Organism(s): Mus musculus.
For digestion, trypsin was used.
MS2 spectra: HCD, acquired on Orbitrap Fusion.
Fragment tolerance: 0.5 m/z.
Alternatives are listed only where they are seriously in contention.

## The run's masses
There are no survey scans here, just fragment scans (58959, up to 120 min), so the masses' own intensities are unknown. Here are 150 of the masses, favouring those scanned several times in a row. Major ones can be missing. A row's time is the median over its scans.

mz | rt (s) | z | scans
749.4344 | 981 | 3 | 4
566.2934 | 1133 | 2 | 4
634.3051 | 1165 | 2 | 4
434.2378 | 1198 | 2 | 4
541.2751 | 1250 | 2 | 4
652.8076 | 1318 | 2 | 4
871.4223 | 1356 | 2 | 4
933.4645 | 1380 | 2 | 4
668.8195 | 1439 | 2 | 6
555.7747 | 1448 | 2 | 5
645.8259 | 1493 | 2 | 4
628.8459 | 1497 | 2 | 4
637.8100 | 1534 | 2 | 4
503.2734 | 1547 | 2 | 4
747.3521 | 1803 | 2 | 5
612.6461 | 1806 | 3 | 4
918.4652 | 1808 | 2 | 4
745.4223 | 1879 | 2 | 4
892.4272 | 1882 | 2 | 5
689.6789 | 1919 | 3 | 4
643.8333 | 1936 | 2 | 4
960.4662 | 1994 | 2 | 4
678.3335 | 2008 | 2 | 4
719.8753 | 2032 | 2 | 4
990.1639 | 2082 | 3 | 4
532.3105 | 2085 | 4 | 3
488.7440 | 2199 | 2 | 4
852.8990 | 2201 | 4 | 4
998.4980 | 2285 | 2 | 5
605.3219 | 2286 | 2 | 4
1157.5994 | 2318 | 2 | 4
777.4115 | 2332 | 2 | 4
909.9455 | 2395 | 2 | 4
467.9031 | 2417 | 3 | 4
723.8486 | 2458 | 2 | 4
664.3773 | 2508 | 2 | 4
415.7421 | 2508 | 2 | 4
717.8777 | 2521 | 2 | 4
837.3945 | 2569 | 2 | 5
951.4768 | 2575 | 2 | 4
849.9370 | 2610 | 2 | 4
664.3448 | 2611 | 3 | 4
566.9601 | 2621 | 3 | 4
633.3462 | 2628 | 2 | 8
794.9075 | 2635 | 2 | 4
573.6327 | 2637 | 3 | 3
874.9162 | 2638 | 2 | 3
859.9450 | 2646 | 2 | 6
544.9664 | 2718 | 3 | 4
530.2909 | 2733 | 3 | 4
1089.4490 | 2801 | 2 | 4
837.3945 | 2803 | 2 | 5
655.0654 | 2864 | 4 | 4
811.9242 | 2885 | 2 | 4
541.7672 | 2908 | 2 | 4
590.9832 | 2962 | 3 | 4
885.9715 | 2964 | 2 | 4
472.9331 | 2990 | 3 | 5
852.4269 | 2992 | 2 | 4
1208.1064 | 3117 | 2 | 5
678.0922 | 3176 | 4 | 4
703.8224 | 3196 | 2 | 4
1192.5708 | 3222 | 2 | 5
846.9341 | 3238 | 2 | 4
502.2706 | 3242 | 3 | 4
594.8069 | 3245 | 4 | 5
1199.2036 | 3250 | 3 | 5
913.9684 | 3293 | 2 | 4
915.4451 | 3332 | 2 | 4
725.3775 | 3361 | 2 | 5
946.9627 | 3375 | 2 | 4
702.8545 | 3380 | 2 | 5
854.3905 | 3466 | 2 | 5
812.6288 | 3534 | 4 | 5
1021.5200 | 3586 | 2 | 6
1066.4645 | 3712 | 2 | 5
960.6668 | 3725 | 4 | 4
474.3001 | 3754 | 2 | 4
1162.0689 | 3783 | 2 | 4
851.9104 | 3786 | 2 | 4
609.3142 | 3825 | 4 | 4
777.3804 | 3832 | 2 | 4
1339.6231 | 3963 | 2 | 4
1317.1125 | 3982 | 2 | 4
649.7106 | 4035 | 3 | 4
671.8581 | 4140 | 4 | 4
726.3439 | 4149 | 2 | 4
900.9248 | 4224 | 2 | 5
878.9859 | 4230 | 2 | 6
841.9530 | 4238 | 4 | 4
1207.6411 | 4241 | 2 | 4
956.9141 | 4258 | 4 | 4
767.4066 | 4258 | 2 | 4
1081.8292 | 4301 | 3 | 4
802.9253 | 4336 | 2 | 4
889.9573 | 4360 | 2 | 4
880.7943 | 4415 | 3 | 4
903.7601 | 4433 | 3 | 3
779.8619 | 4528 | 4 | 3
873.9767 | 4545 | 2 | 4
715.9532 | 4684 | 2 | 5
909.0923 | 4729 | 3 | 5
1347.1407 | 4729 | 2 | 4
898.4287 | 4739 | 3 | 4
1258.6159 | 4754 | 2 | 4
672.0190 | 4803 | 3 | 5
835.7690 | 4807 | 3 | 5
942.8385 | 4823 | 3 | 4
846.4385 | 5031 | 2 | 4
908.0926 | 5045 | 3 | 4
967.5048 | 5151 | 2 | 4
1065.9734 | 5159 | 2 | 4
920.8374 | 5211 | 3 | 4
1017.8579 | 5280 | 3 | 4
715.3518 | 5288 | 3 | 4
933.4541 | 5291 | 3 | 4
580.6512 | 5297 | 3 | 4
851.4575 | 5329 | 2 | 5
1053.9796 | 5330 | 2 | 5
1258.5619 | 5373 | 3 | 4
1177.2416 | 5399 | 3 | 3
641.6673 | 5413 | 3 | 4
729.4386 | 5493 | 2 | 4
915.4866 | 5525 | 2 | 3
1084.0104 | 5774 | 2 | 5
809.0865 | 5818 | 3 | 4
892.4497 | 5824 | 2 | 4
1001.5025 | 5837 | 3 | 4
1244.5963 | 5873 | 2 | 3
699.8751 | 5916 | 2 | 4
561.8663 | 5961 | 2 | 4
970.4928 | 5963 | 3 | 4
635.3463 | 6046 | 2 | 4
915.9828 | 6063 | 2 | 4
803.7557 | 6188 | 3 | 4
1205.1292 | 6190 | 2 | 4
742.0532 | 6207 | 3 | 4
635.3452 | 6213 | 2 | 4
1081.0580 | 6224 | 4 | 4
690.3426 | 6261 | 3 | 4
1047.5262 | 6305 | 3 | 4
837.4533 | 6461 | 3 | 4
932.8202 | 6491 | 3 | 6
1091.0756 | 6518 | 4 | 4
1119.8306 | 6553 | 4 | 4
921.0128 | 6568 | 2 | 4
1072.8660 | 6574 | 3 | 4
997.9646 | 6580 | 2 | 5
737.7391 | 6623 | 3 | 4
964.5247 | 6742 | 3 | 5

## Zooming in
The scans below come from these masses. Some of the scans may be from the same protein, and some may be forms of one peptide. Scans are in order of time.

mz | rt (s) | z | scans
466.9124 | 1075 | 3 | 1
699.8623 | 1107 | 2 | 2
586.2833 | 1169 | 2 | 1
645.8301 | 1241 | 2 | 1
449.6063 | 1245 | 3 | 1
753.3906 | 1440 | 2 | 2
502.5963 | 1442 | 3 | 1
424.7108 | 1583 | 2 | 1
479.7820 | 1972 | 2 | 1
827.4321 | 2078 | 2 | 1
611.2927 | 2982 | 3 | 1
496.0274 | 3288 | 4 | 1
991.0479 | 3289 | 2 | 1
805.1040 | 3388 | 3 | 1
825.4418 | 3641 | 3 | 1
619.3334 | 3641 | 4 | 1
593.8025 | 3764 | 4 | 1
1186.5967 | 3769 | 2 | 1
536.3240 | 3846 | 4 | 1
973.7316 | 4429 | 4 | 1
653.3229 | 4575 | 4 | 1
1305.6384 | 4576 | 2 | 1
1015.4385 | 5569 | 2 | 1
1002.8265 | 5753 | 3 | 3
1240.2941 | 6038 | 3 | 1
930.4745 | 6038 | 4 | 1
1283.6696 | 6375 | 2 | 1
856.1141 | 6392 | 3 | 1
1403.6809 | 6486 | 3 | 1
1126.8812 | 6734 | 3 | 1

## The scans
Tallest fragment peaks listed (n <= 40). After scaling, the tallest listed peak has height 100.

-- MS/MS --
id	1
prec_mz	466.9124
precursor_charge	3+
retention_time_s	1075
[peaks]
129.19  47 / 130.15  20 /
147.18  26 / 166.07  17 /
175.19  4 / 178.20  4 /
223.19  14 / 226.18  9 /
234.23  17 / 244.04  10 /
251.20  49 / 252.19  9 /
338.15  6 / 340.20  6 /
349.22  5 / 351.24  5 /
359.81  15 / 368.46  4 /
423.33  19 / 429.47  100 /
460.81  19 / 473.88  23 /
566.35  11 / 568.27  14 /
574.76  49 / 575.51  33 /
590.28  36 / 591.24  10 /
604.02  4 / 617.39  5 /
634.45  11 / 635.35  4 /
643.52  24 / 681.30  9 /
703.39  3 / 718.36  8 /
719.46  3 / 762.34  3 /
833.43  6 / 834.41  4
Matched peaks:
147.18: y1
590.28: y6
718.36: y7
359.81: y7^2+
833.43: y8
473.88: y9^2+
574.76: y11^2+
643.52: y12^2+
429.47: y12^3+
251.20: b2
338.15: b3
566.35: b5
681.30: b6
129.19: y1-H2O
634.45: y12-H2O^2+
568.27: b11-H2O^2+
223.19: a2
591.24: y6 iso1
719.46: y7 iso1
834.41: y8 iso1
Suggested sequence: LHSDLDKGEGTVK, probability 99%

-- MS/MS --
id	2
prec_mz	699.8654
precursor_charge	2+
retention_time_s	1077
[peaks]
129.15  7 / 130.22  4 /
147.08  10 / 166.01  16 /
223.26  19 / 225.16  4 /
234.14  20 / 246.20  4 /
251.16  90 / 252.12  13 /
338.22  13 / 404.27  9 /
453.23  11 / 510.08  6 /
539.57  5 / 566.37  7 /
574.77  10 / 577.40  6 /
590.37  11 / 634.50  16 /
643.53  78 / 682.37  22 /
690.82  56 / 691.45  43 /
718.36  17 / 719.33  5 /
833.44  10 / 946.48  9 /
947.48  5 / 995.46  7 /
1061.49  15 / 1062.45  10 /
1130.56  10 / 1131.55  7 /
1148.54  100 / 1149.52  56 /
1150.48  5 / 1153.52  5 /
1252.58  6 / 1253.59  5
The same neutral mass as scan 1, in a different charge state and at about the same time. Recurring here: that scan's b3, b5, y1, y6, y7, y8, y11^2+ and y12^2+.
Matched peaks:
147.08: y1
246.20: y2
404.27: y4
590.37: y6
718.36: y7
833.44: y8
946.48: y9
1061.49: y10
1148.54: y11
574.77: y11^2+
643.53: y12^2+
251.16: b2
338.22: b3
453.23: b4
566.37: b5
995.46: b9
1153.52: b11
577.40: b11^2+
1252.58: b12
129.15: y1-H2O
1130.56: y11-H2O
634.50: y12-H2O^2+
234.14: b2-NH3
223.26: a2
690.82: precursor-H2O^2+
719.33: y7 iso1
947.48: y9 iso1
1062.45: y10 iso1
1149.52: y11 iso1
1253.59: b12 iso1
Suggested sequence: LHSDLDKGEGTVK, probability 99%

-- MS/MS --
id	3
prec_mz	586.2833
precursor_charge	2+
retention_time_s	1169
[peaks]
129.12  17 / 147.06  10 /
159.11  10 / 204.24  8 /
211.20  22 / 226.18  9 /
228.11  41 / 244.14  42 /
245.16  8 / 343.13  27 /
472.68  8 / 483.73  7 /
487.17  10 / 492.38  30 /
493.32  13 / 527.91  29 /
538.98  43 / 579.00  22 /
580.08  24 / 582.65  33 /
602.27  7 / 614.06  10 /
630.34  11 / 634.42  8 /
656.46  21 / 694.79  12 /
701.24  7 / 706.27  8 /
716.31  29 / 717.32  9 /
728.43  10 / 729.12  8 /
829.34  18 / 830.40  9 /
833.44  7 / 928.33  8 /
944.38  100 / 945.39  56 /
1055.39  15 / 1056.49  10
Matched peaks:
147.06: y1
244.14: y2
487.17: y4
602.27: y5
716.31: y6
829.34: y7
944.38: y8
472.68: y8^2+
228.11: b2
343.13: b3
928.33: b8
129.12: y1-H2O
226.18: y2-H2O
1055.39: y9-NH3
527.91: y9-H2O^2+
211.20: b2-NH3
717.32: y6 iso1
830.40: y7 iso1
945.39: y8 iso1
1056.49: y9-NH3 iso1
Suggested sequence: VQDINDNEPK, probability 99%

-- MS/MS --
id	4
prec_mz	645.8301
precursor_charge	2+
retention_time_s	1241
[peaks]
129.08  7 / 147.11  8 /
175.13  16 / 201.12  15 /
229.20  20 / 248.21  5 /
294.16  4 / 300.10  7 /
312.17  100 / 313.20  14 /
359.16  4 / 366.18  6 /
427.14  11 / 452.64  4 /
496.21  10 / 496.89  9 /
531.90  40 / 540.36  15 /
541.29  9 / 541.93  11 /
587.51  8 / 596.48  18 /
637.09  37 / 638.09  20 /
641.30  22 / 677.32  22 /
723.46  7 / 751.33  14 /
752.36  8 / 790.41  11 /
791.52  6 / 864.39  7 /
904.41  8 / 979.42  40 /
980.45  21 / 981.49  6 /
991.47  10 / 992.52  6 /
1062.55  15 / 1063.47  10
Matched peaks:
175.13: y1
312.17: y2
427.14: y3
540.36: y4
677.32: y5
790.41: y6
904.41: y7
452.64: y7^2+
991.47: y8
496.21: y8^2+
1062.55: y9
531.90: y9^2+
596.48: y10^2+
229.20: b2
300.10: b3
751.33: b7
864.39: b8
979.42: b9
294.16: y2-H2O
587.51: y10-H2O^2+
201.12: a2
359.16: a4
723.46: a7
637.09: precursor-H2O^2+
752.36: b7 iso1
791.52: y6 iso1
980.45: b9 iso1
992.52: y8 iso1
1063.47: y9 iso1
Suggested sequence: VEASNLHLDHR, probability 99%

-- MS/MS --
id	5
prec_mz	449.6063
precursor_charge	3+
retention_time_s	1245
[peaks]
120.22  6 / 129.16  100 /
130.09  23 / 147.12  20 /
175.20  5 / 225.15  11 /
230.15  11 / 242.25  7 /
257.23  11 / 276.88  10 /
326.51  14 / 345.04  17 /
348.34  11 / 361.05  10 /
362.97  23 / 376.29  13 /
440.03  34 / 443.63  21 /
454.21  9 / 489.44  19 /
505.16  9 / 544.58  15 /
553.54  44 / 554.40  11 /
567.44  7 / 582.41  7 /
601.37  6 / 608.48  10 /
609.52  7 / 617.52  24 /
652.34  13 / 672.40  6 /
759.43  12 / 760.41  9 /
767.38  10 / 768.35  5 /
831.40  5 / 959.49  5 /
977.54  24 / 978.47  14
Matched peaks:
147.12: y1
376.29: y3
505.16: y4
652.34: y5
767.38: y6
977.54: y8
489.44: y8^2+
553.54: y9^2+
617.52: y10^2+
242.25: b2
348.34: b6^2+
129.16: y1-H2O
257.23: y2-H2O
959.49: y8-H2O
608.48: y10-H2O^2+
225.15: b2-NH3
326.51: y5^2+ or y8^3+
443.63: precursor-H2O^3+
120.22: imm(F)
768.35: y6 iso1
978.47: y8 iso1
Suggested sequence: LKKPLDFETKK, probability 99%

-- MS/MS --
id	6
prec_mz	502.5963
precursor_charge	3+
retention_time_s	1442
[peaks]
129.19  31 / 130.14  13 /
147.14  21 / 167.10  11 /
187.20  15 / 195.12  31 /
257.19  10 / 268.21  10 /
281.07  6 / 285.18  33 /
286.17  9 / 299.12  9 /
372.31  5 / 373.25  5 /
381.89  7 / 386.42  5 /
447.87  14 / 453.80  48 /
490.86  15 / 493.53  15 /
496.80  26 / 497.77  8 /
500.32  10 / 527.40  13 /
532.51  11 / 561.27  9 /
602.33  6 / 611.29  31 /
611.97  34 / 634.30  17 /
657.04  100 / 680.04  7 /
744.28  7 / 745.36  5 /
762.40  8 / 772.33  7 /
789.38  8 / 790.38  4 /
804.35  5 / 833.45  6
Matched peaks:
147.14: y1
634.30: y6
762.40: y7
381.89: y7^2+
532.51: y10^2+
611.29: y12^2+
680.04: y13^2+
453.80: y13^3+
285.18: b2
372.31: b3
500.32: b5
299.12: b6^2+
744.28: b7
129.19: y1-H2O
602.33: y12-H2O^2+
257.19: a2
496.80: precursor-H2O^3+
Suggested sequence: FHSAGPFKDTATVK, probability 99%

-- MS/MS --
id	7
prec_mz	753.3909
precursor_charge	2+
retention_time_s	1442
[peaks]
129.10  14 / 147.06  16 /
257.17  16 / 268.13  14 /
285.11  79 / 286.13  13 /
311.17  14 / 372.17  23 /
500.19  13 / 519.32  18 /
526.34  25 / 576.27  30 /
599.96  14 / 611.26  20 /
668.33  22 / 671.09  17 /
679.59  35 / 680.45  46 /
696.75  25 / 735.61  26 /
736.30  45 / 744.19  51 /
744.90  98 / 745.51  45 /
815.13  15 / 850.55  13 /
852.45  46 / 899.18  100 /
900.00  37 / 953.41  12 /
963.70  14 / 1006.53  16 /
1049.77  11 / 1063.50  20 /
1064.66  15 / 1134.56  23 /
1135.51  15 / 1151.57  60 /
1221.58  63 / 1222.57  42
Same neutral mass as scan 6, at another charge and at about the same time. The peaks in common include scan 6's b2, b3, b5, y1 and y12^2+.
Matched peaks:
147.06: y1
519.32: y5
1006.53: y9
1063.50: y10
1134.56: y11
1221.58: y12
611.26: y12^2+
285.11: b2
372.17: b3
500.19: b5
129.10: y1-H2O
257.17: a2
744.19: precursor-H2O^2+
1064.66: y10 iso1
1135.51: y11 iso1
1222.57: y12 iso1
Suggested sequence: FHSAGPFKDTATVK, probability 99%

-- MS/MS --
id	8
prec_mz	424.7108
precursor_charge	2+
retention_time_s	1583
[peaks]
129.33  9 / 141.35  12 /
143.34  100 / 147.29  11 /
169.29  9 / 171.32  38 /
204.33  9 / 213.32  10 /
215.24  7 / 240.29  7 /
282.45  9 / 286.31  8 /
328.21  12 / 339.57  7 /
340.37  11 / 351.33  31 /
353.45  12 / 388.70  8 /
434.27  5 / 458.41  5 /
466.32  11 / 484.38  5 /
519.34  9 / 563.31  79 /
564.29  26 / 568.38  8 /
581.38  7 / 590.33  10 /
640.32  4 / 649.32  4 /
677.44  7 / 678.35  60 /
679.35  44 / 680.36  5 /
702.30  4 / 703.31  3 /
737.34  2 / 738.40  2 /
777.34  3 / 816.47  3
Matched peaks:
147.29: y1
204.33: y2
351.33: y3
466.32: y4
563.31: y5
282.45: y5^2+
678.35: y6
777.34: y7
171.32: b2
286.31: b3
702.30: b7
129.33: y1-H2O
143.34: a2
564.29: y5 iso1
Suggested sequence: AVDPDFGK, probability 99%

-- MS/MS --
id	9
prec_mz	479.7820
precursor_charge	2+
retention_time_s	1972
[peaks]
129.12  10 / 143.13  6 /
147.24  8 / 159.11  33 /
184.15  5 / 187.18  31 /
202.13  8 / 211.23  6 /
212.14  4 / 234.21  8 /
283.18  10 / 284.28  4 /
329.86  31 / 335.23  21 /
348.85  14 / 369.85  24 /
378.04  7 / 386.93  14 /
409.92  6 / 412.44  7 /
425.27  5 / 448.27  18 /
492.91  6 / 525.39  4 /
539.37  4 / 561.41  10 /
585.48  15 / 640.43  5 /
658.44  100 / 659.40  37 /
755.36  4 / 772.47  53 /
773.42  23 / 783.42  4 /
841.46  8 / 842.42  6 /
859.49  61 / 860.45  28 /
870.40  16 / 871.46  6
Matched peaks:
147.24: y1
234.21: y2
335.23: y3
448.27: y4
561.41: y5
658.44: y6
329.86: y6^2+
772.47: y7
386.93: y7^2+
859.49: y8
187.18: b2
129.12: y1-H2O
640.43: y6-H2O
755.36: y7-NH3
841.46: y8-H2O
283.18: b3-H2O
159.11: a2
659.40: y6 iso1
773.42: y7 iso1
860.45: y8 iso1
Suggested sequence: VSNPLLTSK, probability 99%

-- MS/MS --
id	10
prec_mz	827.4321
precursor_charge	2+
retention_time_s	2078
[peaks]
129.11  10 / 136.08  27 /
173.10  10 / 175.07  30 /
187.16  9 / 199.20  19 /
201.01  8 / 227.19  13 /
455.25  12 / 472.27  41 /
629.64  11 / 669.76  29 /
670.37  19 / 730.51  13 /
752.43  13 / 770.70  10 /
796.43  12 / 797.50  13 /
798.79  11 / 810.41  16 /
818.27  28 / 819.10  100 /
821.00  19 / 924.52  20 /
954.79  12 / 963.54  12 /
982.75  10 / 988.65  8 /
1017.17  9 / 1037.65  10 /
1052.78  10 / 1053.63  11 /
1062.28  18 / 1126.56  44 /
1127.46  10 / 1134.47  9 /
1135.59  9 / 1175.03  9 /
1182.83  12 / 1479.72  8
Matched peaks:
175.07: y1
796.43: y6
924.52: y7
1053.63: y8
201.01: b2
472.27: b4
1479.72: b12
455.25: b4-NH3
173.10: a2
818.27: precursor-H2O^2+
136.08: imm(Y)
Suggested sequence: SLDREEKPFYTLR, probability 99%

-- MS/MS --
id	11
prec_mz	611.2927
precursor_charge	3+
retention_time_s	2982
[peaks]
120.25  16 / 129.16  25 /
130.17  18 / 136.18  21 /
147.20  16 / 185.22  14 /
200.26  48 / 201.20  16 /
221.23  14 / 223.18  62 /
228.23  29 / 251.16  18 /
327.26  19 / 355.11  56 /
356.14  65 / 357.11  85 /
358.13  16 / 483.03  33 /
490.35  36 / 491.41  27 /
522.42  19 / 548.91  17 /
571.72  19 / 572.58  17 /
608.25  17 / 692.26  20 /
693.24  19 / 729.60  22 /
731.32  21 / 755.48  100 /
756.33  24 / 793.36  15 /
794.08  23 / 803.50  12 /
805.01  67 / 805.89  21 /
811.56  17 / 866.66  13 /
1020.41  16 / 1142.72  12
Matched peaks: -
Suggested sequence: unknown

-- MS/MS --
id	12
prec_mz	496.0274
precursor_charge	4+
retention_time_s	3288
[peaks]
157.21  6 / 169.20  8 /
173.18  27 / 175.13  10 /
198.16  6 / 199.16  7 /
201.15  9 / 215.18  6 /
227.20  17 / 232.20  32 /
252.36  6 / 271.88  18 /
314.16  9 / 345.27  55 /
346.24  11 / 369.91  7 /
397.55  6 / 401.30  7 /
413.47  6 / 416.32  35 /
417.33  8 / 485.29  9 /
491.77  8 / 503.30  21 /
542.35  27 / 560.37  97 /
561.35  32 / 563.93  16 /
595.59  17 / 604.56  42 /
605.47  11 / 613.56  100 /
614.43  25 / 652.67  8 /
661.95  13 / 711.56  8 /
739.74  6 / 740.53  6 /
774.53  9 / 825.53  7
Matched peaks:
175.13: y1
232.20: y2
345.27: y3
416.32: y4
503.30: y5
252.36: y5^2+
560.37: y6
201.15: b2
485.29: b4
825.53: b7
613.56: b11^2+
661.95: b12^2+
711.56: b13^2+
157.21: y1-H2O
215.18: y2-NH3
542.35: y6-H2O
604.56: b11-H2O^2+
774.53: b15-H2O^2+
173.18: a2 or y3^2+
417.33: y4 iso1
561.35: y6 iso1
Suggested sequence: SIFHLKVPESSPVGSAIGR, probability 99%

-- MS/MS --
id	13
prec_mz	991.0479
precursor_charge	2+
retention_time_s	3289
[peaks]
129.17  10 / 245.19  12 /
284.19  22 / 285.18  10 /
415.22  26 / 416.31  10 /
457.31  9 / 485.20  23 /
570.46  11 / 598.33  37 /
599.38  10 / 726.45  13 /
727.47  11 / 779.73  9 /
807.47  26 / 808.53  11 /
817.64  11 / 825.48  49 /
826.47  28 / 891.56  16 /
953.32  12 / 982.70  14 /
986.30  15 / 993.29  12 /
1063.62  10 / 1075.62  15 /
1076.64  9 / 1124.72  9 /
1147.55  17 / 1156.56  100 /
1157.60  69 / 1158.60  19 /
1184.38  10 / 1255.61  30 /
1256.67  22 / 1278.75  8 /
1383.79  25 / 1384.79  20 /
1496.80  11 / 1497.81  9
Matched peaks:
1156.56: y12
1255.61: y13
1383.79: y14
1496.80: y15
817.64: y16^2+
485.20: b4
598.33: b5
726.45: b6
825.48: b7
807.47: b7-H2O
599.38: b5 iso1
1157.60: y12 iso1
1256.67: y13 iso1
1384.79: y14 iso1
1497.81: y15 iso1
Suggested sequence: SIFHLKVPESSPVGSAIGR, probability 90%

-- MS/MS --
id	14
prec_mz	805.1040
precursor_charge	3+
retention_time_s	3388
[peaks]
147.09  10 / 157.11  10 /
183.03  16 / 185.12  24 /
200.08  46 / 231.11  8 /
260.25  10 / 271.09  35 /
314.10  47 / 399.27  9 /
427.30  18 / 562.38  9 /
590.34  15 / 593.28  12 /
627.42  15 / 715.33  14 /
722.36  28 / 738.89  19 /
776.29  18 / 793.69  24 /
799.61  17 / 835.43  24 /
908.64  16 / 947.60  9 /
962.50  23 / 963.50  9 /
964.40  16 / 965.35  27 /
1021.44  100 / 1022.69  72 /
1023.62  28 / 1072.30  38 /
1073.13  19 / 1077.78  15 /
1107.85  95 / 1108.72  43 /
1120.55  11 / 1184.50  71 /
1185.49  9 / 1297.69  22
Matched peaks:
147.09: y1
260.25: y2
962.50: y8
793.69: y13^2+
908.64: y15^2+
965.35: y16^2+
1022.69: y17^2+
1072.30: y18^2+
1107.85: y19^2+
738.89: y19^3+
200.08: b2
271.09: b3
947.60: b17^2+
1021.44: b18^2+
1077.78: b19^2+
183.03: b2-NH3
715.33: y12^2+ or y18^3+
963.50: y8 iso1
Suggested sequence: AQAVDIETRKPLEPESEFIIK, probability 99%

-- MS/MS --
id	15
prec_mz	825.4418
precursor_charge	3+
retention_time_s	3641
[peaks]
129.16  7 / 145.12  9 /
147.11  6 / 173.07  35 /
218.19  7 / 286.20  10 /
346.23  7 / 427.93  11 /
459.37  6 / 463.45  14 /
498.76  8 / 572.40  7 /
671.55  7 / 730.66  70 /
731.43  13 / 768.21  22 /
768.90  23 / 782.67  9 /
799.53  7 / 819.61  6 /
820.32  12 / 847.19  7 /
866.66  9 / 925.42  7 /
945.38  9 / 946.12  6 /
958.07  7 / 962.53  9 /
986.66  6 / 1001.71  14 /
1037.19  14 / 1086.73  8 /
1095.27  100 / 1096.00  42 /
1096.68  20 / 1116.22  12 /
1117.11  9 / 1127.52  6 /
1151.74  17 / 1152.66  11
Matched peaks:
147.11: y1
218.19: y2
346.23: y3
459.37: y4
572.40: y5
671.55: y6
799.53: y7
962.53: y8
866.66: y14^2+
1095.27: y18^2+
730.66: y18^3+
1151.74: y19^2+
768.21: y19^3+
173.07: b2
286.20: b3
1127.52: b10
129.16: y1-H2O
945.38: y8-NH3
145.12: a2
819.61: precursor-H2O^3+
Suggested sequence: TALPNMDREVKEQYQVLIQAK, probability 99%

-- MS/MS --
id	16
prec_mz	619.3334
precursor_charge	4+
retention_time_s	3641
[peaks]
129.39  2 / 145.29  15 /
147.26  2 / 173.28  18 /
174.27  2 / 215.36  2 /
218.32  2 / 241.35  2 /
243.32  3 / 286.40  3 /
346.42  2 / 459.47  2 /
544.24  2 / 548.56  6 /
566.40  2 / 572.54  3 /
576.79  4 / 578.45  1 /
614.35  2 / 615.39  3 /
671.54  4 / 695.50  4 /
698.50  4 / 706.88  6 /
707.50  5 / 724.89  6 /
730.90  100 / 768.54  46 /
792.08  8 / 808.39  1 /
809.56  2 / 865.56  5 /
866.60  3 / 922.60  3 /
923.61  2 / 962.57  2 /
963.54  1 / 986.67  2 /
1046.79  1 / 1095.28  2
The same neutral mass as scan 15, in a different charge state and at about the same time. Shared peaks include scan 15's b2, b3, y1, y2, y4, y5, y6 and y19^3+.
Matched peaks:
147.26: y1
218.32: y2
459.47: y4
572.54: y5
671.54: y6
698.50: y17^3+
768.54: y19^3+
792.08: y20^3+
173.28: b2
286.40: b3
145.29: a2
Suggested sequence: TALPNMDREVKEQYQVLIQAK, probability 99%

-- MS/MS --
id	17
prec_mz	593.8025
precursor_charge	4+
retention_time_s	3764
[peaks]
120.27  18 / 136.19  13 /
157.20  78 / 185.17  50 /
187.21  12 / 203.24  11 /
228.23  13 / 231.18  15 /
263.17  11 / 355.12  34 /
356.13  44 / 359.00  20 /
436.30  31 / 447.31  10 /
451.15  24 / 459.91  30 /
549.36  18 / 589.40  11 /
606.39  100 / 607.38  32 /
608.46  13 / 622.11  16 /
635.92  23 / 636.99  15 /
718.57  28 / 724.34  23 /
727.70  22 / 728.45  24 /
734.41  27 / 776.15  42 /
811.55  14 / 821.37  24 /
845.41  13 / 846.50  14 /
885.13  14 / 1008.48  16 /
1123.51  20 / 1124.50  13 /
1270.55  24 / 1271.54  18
Matched peaks:
436.30: y3
549.36: y4
606.39: y5
734.41: y6
821.37: y7
459.91: y8^2+
185.17: b2
447.31: b4
776.15: b14^2+
157.20: a2
120.27: imm(F)
136.19: imm(Y)
607.38: y5 iso1
Suggested sequence: ALFDYDKTKDSGLPSQGLNFR, probability 90%

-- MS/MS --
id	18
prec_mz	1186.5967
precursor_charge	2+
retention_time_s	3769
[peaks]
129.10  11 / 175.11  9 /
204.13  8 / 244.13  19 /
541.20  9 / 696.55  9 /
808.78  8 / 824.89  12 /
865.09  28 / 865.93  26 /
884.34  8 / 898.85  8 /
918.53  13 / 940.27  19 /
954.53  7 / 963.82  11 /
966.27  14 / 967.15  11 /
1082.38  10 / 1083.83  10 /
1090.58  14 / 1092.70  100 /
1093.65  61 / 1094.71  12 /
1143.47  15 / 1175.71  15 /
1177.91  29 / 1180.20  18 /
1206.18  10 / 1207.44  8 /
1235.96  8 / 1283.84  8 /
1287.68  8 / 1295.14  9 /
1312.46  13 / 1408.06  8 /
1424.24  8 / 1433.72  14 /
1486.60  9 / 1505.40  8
Matched peaks:
175.11: y1
918.53: y8
1175.71: y11
824.89: y15^2+
963.82: y17^2+
954.53: b8
1082.38: b9
884.34: b16^2+
1177.91: precursor-H2O^2+
Suggested sequence: ALFDYDKTKDSGLPSQGLNFR, probability 90%

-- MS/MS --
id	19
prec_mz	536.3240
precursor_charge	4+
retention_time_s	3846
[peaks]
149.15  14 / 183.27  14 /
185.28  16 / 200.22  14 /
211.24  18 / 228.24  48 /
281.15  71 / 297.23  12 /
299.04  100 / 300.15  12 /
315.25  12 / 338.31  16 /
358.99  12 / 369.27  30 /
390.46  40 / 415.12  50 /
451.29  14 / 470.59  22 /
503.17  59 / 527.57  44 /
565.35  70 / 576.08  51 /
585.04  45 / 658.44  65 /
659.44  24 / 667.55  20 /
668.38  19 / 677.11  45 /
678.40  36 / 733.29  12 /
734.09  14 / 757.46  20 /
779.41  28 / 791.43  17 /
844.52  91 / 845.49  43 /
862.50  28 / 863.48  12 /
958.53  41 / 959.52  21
Matched peaks: -
Suggested sequence: unidentified

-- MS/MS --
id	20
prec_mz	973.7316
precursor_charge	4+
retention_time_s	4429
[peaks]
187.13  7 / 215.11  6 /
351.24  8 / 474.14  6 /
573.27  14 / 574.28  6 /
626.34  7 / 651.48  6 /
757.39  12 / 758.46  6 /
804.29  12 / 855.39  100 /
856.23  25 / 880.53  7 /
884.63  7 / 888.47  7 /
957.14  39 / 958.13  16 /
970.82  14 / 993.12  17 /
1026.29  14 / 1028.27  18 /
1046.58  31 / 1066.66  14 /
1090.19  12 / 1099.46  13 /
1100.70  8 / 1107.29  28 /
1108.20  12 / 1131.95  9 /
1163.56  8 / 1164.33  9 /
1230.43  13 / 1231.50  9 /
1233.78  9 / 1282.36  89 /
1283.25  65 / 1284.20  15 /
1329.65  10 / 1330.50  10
Matched peaks:
884.63: y7
957.14: y17^2+
1028.27: y19^2+
1107.29: y21^2+
1233.78: y24^2+
1282.36: y25^2+
855.39: y25^3+
888.47: y26^3+
626.34: b6
757.39: b7
1099.46: b11
1230.43: b12
1329.65: b13
758.46: b7 iso1
1231.50: b12 iso1
1330.50: b13 iso1
Suggested sequence: IQDVGLMPMGGMVPGPVSAAAPASEAAEEEDVPKQKER, probability 90%

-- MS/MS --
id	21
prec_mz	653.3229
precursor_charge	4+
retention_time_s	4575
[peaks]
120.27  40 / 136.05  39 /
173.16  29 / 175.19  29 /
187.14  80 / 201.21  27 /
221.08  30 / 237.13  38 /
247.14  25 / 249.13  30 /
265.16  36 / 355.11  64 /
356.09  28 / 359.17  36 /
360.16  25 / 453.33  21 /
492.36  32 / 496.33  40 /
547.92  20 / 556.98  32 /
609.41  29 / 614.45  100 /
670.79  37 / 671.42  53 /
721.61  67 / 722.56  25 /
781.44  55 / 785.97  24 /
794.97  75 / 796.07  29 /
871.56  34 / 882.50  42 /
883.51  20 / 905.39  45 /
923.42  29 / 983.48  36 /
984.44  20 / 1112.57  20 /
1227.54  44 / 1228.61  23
Matched peaks:
175.19: y1
359.17: y3
496.33: y4
249.13: y4^2+
609.41: y5
781.44: y7
882.50: y8
983.48: y9
492.36: y9^2+
1112.57: y10
556.98: y10^2+
1227.54: y11
614.45: y11^2+
670.79: y12^2+
721.61: y13^2+
794.97: y14^2+
265.16: b2
923.42: b10
785.97: y14-H2O^2+
247.14: b2-H2O
905.39: b10-H2O
237.13: a2
120.27: imm(F)
136.05: imm(Y)
883.51: y8 iso1
984.44: y9 iso1
1228.61: y11 iso1
Suggested sequence: YTLSGDGAGTVFTIDETTGDIHAIR, probability 99%

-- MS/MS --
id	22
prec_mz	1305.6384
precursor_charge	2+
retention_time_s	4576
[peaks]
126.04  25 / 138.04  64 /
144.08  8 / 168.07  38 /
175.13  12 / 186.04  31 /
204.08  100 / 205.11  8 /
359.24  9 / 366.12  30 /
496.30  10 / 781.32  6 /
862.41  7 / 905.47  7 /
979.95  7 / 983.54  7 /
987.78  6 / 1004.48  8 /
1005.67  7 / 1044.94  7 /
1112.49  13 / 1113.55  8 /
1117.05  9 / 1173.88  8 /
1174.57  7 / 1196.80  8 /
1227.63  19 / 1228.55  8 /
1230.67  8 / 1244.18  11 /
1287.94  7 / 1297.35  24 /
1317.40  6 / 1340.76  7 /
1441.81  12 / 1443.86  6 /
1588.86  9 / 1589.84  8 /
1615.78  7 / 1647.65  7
The same neutral mass as scan 21, in a different charge state and at about the same time. Shared peaks include scan 21's y1, y3, y4, y7, y9, y10 and y11.
Matched peaks:
175.13: y1
359.24: y3
496.30: y4
781.32: y7
983.54: y9
1112.49: y10
1227.63: y11
1340.76: y12
1441.81: y13
1588.86: y14
987.78: y19^2+
1044.94: y20^2+
1117.05: y22^2+
1173.88: y23^2+
905.47: b10-H2O
1004.48: b11-H2O
1113.55: y10 iso1
1228.55: y11 iso1
1589.84: y14 iso1
Suggested sequence: YTLSGDGAGTVFTIDETTGDIHAIR, probability 99%

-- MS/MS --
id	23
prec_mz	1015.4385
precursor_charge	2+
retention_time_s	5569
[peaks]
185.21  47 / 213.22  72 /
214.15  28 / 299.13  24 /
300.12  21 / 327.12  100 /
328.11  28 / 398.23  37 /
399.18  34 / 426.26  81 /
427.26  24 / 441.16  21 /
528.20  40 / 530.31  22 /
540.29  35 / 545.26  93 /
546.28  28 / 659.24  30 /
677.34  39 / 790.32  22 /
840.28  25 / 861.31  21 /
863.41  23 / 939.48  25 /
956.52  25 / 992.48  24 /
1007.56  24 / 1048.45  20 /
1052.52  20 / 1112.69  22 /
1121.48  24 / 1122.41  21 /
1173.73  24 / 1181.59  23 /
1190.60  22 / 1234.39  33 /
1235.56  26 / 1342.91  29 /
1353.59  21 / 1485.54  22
Matched peaks:
545.26: y5
1353.59: y12
213.22: b2
530.31: b5
677.34: b6
863.41: b8
992.48: b9
1121.48: b10
1485.54: b13
528.20: y5-NH3
1190.60: b11-H2O
185.21: a2
659.24: y6 or b6-H2O
546.28: y5 iso1
1122.41: b10 iso1
Suggested sequence: VLADMFGEEESYNPDNVT, probability 99%

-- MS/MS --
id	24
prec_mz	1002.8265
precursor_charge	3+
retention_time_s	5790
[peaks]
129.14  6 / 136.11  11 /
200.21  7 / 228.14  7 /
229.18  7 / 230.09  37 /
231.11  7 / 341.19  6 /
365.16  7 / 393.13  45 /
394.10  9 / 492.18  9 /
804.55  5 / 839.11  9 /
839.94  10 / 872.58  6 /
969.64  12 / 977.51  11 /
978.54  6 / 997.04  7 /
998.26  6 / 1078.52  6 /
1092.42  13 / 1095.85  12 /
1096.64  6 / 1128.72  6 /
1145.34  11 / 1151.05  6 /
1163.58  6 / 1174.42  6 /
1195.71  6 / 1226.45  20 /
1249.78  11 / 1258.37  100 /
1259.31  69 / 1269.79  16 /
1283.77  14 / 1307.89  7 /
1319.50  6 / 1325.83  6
Matched peaks: -
Suggested sequence: no reliable match

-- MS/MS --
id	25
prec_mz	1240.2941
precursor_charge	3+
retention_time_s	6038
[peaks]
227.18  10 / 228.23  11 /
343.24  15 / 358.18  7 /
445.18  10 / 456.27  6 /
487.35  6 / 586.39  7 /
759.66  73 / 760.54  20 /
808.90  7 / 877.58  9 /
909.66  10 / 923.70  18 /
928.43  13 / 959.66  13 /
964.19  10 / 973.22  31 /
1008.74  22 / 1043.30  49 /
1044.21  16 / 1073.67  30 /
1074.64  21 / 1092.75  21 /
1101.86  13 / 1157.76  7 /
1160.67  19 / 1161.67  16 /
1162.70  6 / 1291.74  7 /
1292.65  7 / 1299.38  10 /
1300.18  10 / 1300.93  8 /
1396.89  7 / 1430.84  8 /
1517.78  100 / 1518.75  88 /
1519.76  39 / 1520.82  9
Matched peaks:
487.35: y4
586.39: y5
877.58: y8
1073.67: y10
1160.67: y11
1291.74: y12
759.66: y14^2+
808.90: y15^2+
343.24: b3
456.27: b4
928.43: b8
923.70: b16^2+
973.22: b17^2+
1008.74: b18^2+
1101.86: b20^2+
959.66: y9-NH3
964.19: b17-H2O^2+
1043.30: b19-H2O^2+
1092.75: b20-H2O^2+
228.23: b2 or y2-H2O
1517.78: y14 or y28^2+
1074.64: y10 iso1
1161.67: y11 iso1
Suggested sequence: VQDINDNEPKFLDGPYVASVPEMSPVGAYVLQVK, probability 90%

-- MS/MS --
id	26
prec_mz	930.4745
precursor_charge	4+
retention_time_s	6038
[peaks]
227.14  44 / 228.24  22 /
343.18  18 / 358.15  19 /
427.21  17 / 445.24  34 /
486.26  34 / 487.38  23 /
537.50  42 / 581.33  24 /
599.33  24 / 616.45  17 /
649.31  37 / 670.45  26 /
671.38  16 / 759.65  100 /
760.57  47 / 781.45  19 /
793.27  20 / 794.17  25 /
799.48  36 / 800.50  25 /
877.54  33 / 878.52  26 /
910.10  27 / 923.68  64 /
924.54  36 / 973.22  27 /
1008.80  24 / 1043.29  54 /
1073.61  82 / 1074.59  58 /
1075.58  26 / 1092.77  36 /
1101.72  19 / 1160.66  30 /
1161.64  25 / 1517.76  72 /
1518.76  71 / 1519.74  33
The same neutral mass as scan 25, in a different charge state and at about the same time. The peaks in common include scan 25's b16^2+, b17^2+, b18^2+, b20^2+, y8, y10, y11 and y14^2+.
Matched peaks:
877.54: y8
1073.61: y10
537.50: y10^2+
1160.66: y11
581.33: y11^2+
1517.76: y14
759.65: y14^2+
343.18: b3
799.48: b7
793.27: b14^2+
923.68: b16^2+
973.22: b17^2+
1008.80: b18^2+
1101.72: b20^2+
1092.77: b20-H2O^2+
1074.59: y10 iso1
1161.64: y11 iso1
1518.76: y14 iso1
Suggested sequence: VQDINDNEPKFLDGPYVASVPEMSPVGAYVLQVK, probability 90%

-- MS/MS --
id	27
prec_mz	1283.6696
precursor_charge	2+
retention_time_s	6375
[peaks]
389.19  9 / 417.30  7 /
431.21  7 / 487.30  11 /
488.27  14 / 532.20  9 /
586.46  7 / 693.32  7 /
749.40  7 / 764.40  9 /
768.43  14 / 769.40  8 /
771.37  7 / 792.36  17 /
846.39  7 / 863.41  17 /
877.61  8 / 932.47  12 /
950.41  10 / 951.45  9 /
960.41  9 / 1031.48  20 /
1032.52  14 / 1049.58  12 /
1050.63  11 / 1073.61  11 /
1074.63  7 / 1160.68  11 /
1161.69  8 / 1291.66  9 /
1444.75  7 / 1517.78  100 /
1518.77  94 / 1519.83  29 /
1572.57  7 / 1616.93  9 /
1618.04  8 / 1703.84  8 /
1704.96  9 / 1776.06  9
Relative to scan 25, this peptide measures about 1152.54 Da lighter. The peaks in common include scan 25's y4, y5, y8, y10, y11 and y12.
Matched peaks:
487.30: y4
586.46: y5
749.40: y6
877.61: y8
1073.61: y10
1160.68: y11
1291.66: y12
1517.78: y14
1616.93: y15
1703.84: y16
693.32: b6
792.36: b7
863.41: b8
950.41: b9
1049.58: b10
846.39: b8-NH3
932.47: b9-H2O
1031.48: b10-H2O
764.40: a7
1032.52: b10-H2O iso1
1074.63: y10 iso1
1161.69: y11 iso1
1518.77: y14 iso1
1618.04: y15 iso1
1704.96: y16 iso1
Suggested sequence: FLDGPYVASVPEMSPVGAYVLQVK, probability 99%

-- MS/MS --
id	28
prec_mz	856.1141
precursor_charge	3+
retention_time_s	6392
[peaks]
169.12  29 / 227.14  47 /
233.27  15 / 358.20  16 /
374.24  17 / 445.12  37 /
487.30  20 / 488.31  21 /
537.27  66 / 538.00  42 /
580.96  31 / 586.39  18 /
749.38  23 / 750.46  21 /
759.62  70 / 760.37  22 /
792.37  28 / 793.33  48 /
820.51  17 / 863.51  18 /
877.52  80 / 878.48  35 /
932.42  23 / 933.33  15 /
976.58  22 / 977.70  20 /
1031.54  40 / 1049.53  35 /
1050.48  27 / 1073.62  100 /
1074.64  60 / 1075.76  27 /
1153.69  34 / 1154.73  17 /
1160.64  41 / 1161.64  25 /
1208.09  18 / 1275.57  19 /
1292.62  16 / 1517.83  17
The same neutral mass as scan 27, in a different charge state and at about the same time. The peaks in common include scan 27's b10, y4, y5, y6, y8, y10, y11 and y14.
Matched peaks:
374.24: y3
487.30: y4
586.39: y5
749.38: y6
820.51: y7
877.52: y8
976.58: y9
1073.62: y10
537.27: y10^2+
1160.64: y11
580.96: y11^2+
1517.83: y14
759.62: y14^2+
1153.69: y22^2+
792.37: b7
863.51: b8
1049.53: b10
1275.57: b12
358.20: b3-H2O
932.42: b9-H2O
233.27: a2
1031.54: b10-H2O or b20-H2O^2+
878.48: y8 iso1
933.33: b9-H2O iso1
1050.48: b10 iso1
1074.64: y10 iso1
1161.64: y11 iso1
Suggested sequence: FLDGPYVASVPEMSPVGAYVLQVK, probability 99%

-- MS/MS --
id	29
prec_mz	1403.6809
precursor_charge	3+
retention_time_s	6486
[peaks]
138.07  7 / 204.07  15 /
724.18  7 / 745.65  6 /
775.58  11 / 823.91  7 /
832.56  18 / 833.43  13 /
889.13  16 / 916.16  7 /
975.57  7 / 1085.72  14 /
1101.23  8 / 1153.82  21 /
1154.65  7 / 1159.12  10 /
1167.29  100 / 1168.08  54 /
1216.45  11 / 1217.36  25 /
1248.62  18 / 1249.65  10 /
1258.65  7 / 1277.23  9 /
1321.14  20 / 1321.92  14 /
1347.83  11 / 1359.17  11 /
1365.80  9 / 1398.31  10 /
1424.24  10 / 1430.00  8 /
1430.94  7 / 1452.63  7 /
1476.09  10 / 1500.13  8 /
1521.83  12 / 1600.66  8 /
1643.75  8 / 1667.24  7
Matched peaks:
1248.62: y11
1347.83: y12
975.57: y17^2+
1167.29: y22^2+
1216.45: y23^2+
1476.09: y27^2+
775.58: b14^2+
832.56: b15^2+
889.13: b16^2+
1321.14: y25-H2O^2+
1365.80: b26-H2O^2+
1249.65: y11 iso1
Suggested sequence: AVDPDFGKNAEIEYNIVPGDGGNLFDIVTDEDTQEGIIK as its M+1 isotope, probability 60%; none of these, probability 40%

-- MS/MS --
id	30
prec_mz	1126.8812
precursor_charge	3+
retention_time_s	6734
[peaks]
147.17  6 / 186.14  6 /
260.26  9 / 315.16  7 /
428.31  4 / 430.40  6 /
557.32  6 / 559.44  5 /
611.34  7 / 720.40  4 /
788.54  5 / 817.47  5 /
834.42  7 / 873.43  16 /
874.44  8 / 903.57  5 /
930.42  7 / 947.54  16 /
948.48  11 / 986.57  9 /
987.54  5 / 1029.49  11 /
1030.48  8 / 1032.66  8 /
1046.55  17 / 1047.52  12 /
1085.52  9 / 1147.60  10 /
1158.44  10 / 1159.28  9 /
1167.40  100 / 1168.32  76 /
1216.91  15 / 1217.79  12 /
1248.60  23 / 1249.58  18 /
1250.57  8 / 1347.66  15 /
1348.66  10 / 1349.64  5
Matched peaks:
147.17: y1
260.26: y2
430.40: y4
559.44: y5
788.54: y7
903.57: y8
1147.60: y10
1248.60: y11
1347.66: y12
1167.40: y22^2+
1216.91: y23^2+
186.14: b2
315.16: b3
428.31: b4
557.32: b5
720.40: b6
834.42: b7
947.54: b8
1046.55: b9
817.47: b7-NH3
930.42: b8-NH3
1029.49: b9-NH3
948.48: b8 iso1
1030.48: b9-NH3 iso1
1047.52: b9 iso1
1249.58: y11 iso1
1348.66: y12 iso1
Suggested sequence: NAEIEYNIVPGDGGNLFDIVTDEDTQEGIIK, probability 99%

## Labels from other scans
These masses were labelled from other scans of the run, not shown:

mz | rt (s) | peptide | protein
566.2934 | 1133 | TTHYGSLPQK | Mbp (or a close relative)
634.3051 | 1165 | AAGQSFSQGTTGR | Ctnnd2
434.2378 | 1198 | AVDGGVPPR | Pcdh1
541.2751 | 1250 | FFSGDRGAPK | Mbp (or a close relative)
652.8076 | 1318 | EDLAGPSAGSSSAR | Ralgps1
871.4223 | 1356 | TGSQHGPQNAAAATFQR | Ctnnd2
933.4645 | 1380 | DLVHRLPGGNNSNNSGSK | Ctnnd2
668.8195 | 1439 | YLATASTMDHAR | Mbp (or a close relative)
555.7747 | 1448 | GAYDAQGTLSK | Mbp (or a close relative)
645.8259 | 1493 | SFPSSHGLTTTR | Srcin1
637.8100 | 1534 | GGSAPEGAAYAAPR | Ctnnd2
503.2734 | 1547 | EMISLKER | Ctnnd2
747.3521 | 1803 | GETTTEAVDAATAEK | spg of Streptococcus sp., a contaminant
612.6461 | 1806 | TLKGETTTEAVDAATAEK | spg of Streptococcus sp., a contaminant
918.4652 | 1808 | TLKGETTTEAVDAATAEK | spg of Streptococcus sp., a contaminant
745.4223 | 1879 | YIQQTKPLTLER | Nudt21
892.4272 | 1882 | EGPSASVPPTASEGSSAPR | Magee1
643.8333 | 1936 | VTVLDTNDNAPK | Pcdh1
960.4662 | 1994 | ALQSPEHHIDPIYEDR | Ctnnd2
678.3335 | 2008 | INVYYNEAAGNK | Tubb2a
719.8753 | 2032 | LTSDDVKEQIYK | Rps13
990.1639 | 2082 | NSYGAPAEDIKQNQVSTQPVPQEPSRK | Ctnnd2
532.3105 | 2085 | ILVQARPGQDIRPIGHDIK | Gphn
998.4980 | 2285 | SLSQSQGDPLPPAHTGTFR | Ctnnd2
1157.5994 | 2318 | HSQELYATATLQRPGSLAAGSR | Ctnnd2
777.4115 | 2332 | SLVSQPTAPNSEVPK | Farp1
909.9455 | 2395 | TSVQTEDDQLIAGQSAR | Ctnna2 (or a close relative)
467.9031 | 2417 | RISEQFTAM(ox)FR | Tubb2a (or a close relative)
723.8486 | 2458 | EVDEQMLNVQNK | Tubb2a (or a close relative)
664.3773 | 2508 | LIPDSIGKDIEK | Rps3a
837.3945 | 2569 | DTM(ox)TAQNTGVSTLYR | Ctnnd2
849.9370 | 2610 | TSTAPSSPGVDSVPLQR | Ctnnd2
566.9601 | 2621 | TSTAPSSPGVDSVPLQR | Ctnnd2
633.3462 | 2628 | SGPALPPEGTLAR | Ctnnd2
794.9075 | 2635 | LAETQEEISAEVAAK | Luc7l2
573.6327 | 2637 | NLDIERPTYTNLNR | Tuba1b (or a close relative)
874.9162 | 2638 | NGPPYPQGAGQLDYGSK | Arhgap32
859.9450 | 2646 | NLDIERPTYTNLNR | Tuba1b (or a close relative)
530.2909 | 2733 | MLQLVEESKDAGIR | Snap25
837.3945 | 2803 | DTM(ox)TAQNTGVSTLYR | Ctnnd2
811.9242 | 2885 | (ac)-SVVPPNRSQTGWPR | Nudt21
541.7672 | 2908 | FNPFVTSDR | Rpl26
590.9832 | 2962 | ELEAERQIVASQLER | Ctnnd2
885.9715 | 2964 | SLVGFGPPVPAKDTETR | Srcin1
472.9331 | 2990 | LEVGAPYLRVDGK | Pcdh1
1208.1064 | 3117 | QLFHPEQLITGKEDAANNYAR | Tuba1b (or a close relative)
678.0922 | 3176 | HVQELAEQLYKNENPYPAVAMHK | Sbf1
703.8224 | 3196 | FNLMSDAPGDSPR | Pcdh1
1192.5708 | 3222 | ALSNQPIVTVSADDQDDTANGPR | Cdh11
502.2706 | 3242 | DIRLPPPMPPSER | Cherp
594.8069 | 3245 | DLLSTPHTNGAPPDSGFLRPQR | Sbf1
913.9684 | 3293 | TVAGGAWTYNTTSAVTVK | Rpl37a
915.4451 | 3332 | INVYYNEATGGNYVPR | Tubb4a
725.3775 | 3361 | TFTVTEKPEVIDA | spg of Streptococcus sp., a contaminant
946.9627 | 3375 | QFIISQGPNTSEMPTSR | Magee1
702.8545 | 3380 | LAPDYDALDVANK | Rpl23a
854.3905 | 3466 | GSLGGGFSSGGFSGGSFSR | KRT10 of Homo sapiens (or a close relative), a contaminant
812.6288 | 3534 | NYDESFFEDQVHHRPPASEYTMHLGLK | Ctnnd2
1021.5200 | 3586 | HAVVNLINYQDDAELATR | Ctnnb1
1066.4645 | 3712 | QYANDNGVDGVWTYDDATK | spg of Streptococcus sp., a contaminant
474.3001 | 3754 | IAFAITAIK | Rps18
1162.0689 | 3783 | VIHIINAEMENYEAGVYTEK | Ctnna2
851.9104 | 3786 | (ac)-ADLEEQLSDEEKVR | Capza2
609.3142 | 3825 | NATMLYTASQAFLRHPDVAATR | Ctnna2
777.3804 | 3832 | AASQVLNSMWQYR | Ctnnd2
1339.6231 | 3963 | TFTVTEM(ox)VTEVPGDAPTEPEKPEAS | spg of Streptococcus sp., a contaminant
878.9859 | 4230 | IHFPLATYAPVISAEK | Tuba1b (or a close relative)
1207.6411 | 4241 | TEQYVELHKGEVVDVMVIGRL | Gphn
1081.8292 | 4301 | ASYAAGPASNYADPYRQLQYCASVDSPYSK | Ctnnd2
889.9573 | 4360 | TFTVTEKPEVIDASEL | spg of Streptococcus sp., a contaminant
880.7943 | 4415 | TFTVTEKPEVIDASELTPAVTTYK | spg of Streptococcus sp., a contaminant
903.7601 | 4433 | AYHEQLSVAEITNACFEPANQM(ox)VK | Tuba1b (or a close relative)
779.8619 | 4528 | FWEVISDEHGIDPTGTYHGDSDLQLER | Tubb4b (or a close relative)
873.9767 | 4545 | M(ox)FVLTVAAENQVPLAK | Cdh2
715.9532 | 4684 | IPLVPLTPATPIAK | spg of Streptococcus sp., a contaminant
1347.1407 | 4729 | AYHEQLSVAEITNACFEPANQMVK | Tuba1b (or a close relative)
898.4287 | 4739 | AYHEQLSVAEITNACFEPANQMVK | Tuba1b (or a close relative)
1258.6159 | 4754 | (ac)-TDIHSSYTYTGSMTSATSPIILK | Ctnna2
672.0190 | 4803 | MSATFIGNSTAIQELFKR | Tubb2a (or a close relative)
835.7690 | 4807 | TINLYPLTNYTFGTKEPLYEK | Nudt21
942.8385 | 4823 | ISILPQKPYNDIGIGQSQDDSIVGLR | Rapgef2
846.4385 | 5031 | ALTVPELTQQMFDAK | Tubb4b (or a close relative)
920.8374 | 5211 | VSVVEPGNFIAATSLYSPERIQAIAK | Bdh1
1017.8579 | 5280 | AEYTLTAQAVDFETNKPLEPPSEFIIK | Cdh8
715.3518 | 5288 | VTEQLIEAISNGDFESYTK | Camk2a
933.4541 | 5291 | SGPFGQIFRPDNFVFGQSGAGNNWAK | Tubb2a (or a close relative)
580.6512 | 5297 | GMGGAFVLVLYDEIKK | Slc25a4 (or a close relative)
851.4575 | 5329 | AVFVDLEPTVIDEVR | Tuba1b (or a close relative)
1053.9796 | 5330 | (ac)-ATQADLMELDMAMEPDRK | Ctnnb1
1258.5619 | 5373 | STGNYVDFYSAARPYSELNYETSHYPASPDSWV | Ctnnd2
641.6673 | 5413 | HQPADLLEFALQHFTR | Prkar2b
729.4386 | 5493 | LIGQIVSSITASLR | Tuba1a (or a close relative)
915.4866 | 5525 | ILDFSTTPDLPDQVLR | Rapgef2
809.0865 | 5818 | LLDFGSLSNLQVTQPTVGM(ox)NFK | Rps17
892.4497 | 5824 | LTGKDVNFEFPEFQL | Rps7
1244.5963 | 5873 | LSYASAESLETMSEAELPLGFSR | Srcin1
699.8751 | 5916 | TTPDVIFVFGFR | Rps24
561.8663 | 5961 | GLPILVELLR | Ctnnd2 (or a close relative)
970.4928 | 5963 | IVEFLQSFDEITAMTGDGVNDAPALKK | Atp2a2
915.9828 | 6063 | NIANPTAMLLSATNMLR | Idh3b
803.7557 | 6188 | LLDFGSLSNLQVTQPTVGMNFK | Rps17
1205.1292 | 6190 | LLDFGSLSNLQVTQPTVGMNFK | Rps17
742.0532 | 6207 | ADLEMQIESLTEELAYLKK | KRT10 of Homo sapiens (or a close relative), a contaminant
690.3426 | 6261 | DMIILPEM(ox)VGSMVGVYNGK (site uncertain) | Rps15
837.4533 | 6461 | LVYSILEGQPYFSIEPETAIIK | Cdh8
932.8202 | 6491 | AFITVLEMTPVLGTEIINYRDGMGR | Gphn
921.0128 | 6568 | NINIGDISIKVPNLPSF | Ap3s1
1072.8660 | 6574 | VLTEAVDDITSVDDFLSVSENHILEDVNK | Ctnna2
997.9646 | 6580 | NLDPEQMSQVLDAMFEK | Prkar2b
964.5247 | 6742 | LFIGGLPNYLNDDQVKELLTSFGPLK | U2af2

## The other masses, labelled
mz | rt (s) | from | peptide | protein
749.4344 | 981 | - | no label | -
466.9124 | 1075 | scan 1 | LHSDLDKGEGTVK | Cdh12
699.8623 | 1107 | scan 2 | LHSDLDKGEGTVK | Cdh12
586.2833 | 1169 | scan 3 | VQDINDNEPK | Cdh12
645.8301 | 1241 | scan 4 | VEASNLHLDHR | Cdh12
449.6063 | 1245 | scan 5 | LKKPLDFETKK | Cdh12
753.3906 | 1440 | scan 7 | FHSAGPFKDTATVK | Cdh12
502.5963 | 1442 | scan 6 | FHSAGPFKDTATVK | Cdh12
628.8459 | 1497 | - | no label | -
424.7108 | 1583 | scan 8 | AVDPDFGK | Cdh12
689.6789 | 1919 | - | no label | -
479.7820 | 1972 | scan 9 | VSNPLLTSK | Cdh12
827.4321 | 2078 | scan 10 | SLDREEKPFYTLR | Cdh12
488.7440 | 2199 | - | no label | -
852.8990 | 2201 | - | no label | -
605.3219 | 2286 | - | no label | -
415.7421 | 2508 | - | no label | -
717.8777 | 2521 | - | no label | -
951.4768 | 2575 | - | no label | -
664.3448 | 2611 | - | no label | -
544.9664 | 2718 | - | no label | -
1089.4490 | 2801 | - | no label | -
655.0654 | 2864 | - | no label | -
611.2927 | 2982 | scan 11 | no label | -
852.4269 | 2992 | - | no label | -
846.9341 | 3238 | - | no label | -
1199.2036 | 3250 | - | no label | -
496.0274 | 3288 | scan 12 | SIFHLKVPESSPVGSAIGR | Cdh12
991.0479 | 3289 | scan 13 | SIFHLKVPESSPVGSAIGR | Cdh12
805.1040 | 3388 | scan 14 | AQAVDIETRKPLEPESEFIIK | Cdh12
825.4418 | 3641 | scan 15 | TALPNMDREVKEQYQVLIQAK | Cdh12
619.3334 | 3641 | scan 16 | TALPNMDREVKEQYQVLIQAK | Cdh12
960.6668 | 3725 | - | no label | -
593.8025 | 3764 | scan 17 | ALFDYDKTKDSGLPSQGLNFR | Dlg1
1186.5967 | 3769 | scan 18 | ALFDYDKTKDSGLPSQGLNFR | Dlg1
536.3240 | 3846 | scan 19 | no label | -
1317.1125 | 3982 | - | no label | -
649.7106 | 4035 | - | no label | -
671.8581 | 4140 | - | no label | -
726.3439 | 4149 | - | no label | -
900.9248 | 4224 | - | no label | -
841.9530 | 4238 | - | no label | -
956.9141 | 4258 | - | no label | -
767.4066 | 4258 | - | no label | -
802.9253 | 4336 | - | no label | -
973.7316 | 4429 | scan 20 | IQDVGLMPMGGMVPGPVSAAAPASEAAEEEDVPKQKER | Mrpl12
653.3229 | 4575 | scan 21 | YTLSGDGAGTVFTIDETTGDIHAIR | Cdh12
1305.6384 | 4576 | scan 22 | YTLSGDGAGTVFTIDETTGDIHAIR | Cdh12
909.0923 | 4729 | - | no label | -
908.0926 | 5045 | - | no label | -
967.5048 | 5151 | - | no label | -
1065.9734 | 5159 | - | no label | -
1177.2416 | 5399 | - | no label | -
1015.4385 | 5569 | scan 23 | VLADMFGEEESYNPDNVT | Cdh12
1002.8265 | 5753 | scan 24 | no label | -
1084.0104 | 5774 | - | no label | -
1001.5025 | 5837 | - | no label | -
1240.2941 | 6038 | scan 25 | VQDINDNEPKFLDGPYVASVPEMSPVGAYVLQVK | Cdh12
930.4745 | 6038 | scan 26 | VQDINDNEPKFLDGPYVASVPEMSPVGAYVLQVK | Cdh12
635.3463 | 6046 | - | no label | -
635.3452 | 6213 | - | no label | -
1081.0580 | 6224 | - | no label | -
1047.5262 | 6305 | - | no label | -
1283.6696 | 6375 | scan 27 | FLDGPYVASVPEMSPVGAYVLQVK | Cdh12
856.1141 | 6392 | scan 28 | FLDGPYVASVPEMSPVGAYVLQVK | Cdh12
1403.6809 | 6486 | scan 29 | AVDPDFGKNAEIEYNIVPGDGGNLFDIVTDEDTQEGIIK as its M+1 isotope (uncertain) | Cdh12, if the peptide is right
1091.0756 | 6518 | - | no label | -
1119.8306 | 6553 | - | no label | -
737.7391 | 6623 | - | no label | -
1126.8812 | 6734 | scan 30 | NAEIEYNIVPGDGGNLFDIVTDEDTQEGIIK | Cdh12

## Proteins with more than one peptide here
- Scans 1, 2, 3, 4, 5, 6, 7, 8, 9, 10, 12, 13, 14, 15, 16, 21, 22, 23, 25, 26, 27, 28 and 30: 16 peptides of Cadherin-12 (Cdh12, Q5RJH3). These scans cover residues 78-183, 220-240, 272-290, 293-342, 348-372, 464-472 and 777-794 of its 794 residues. Scan 29 may belong here too.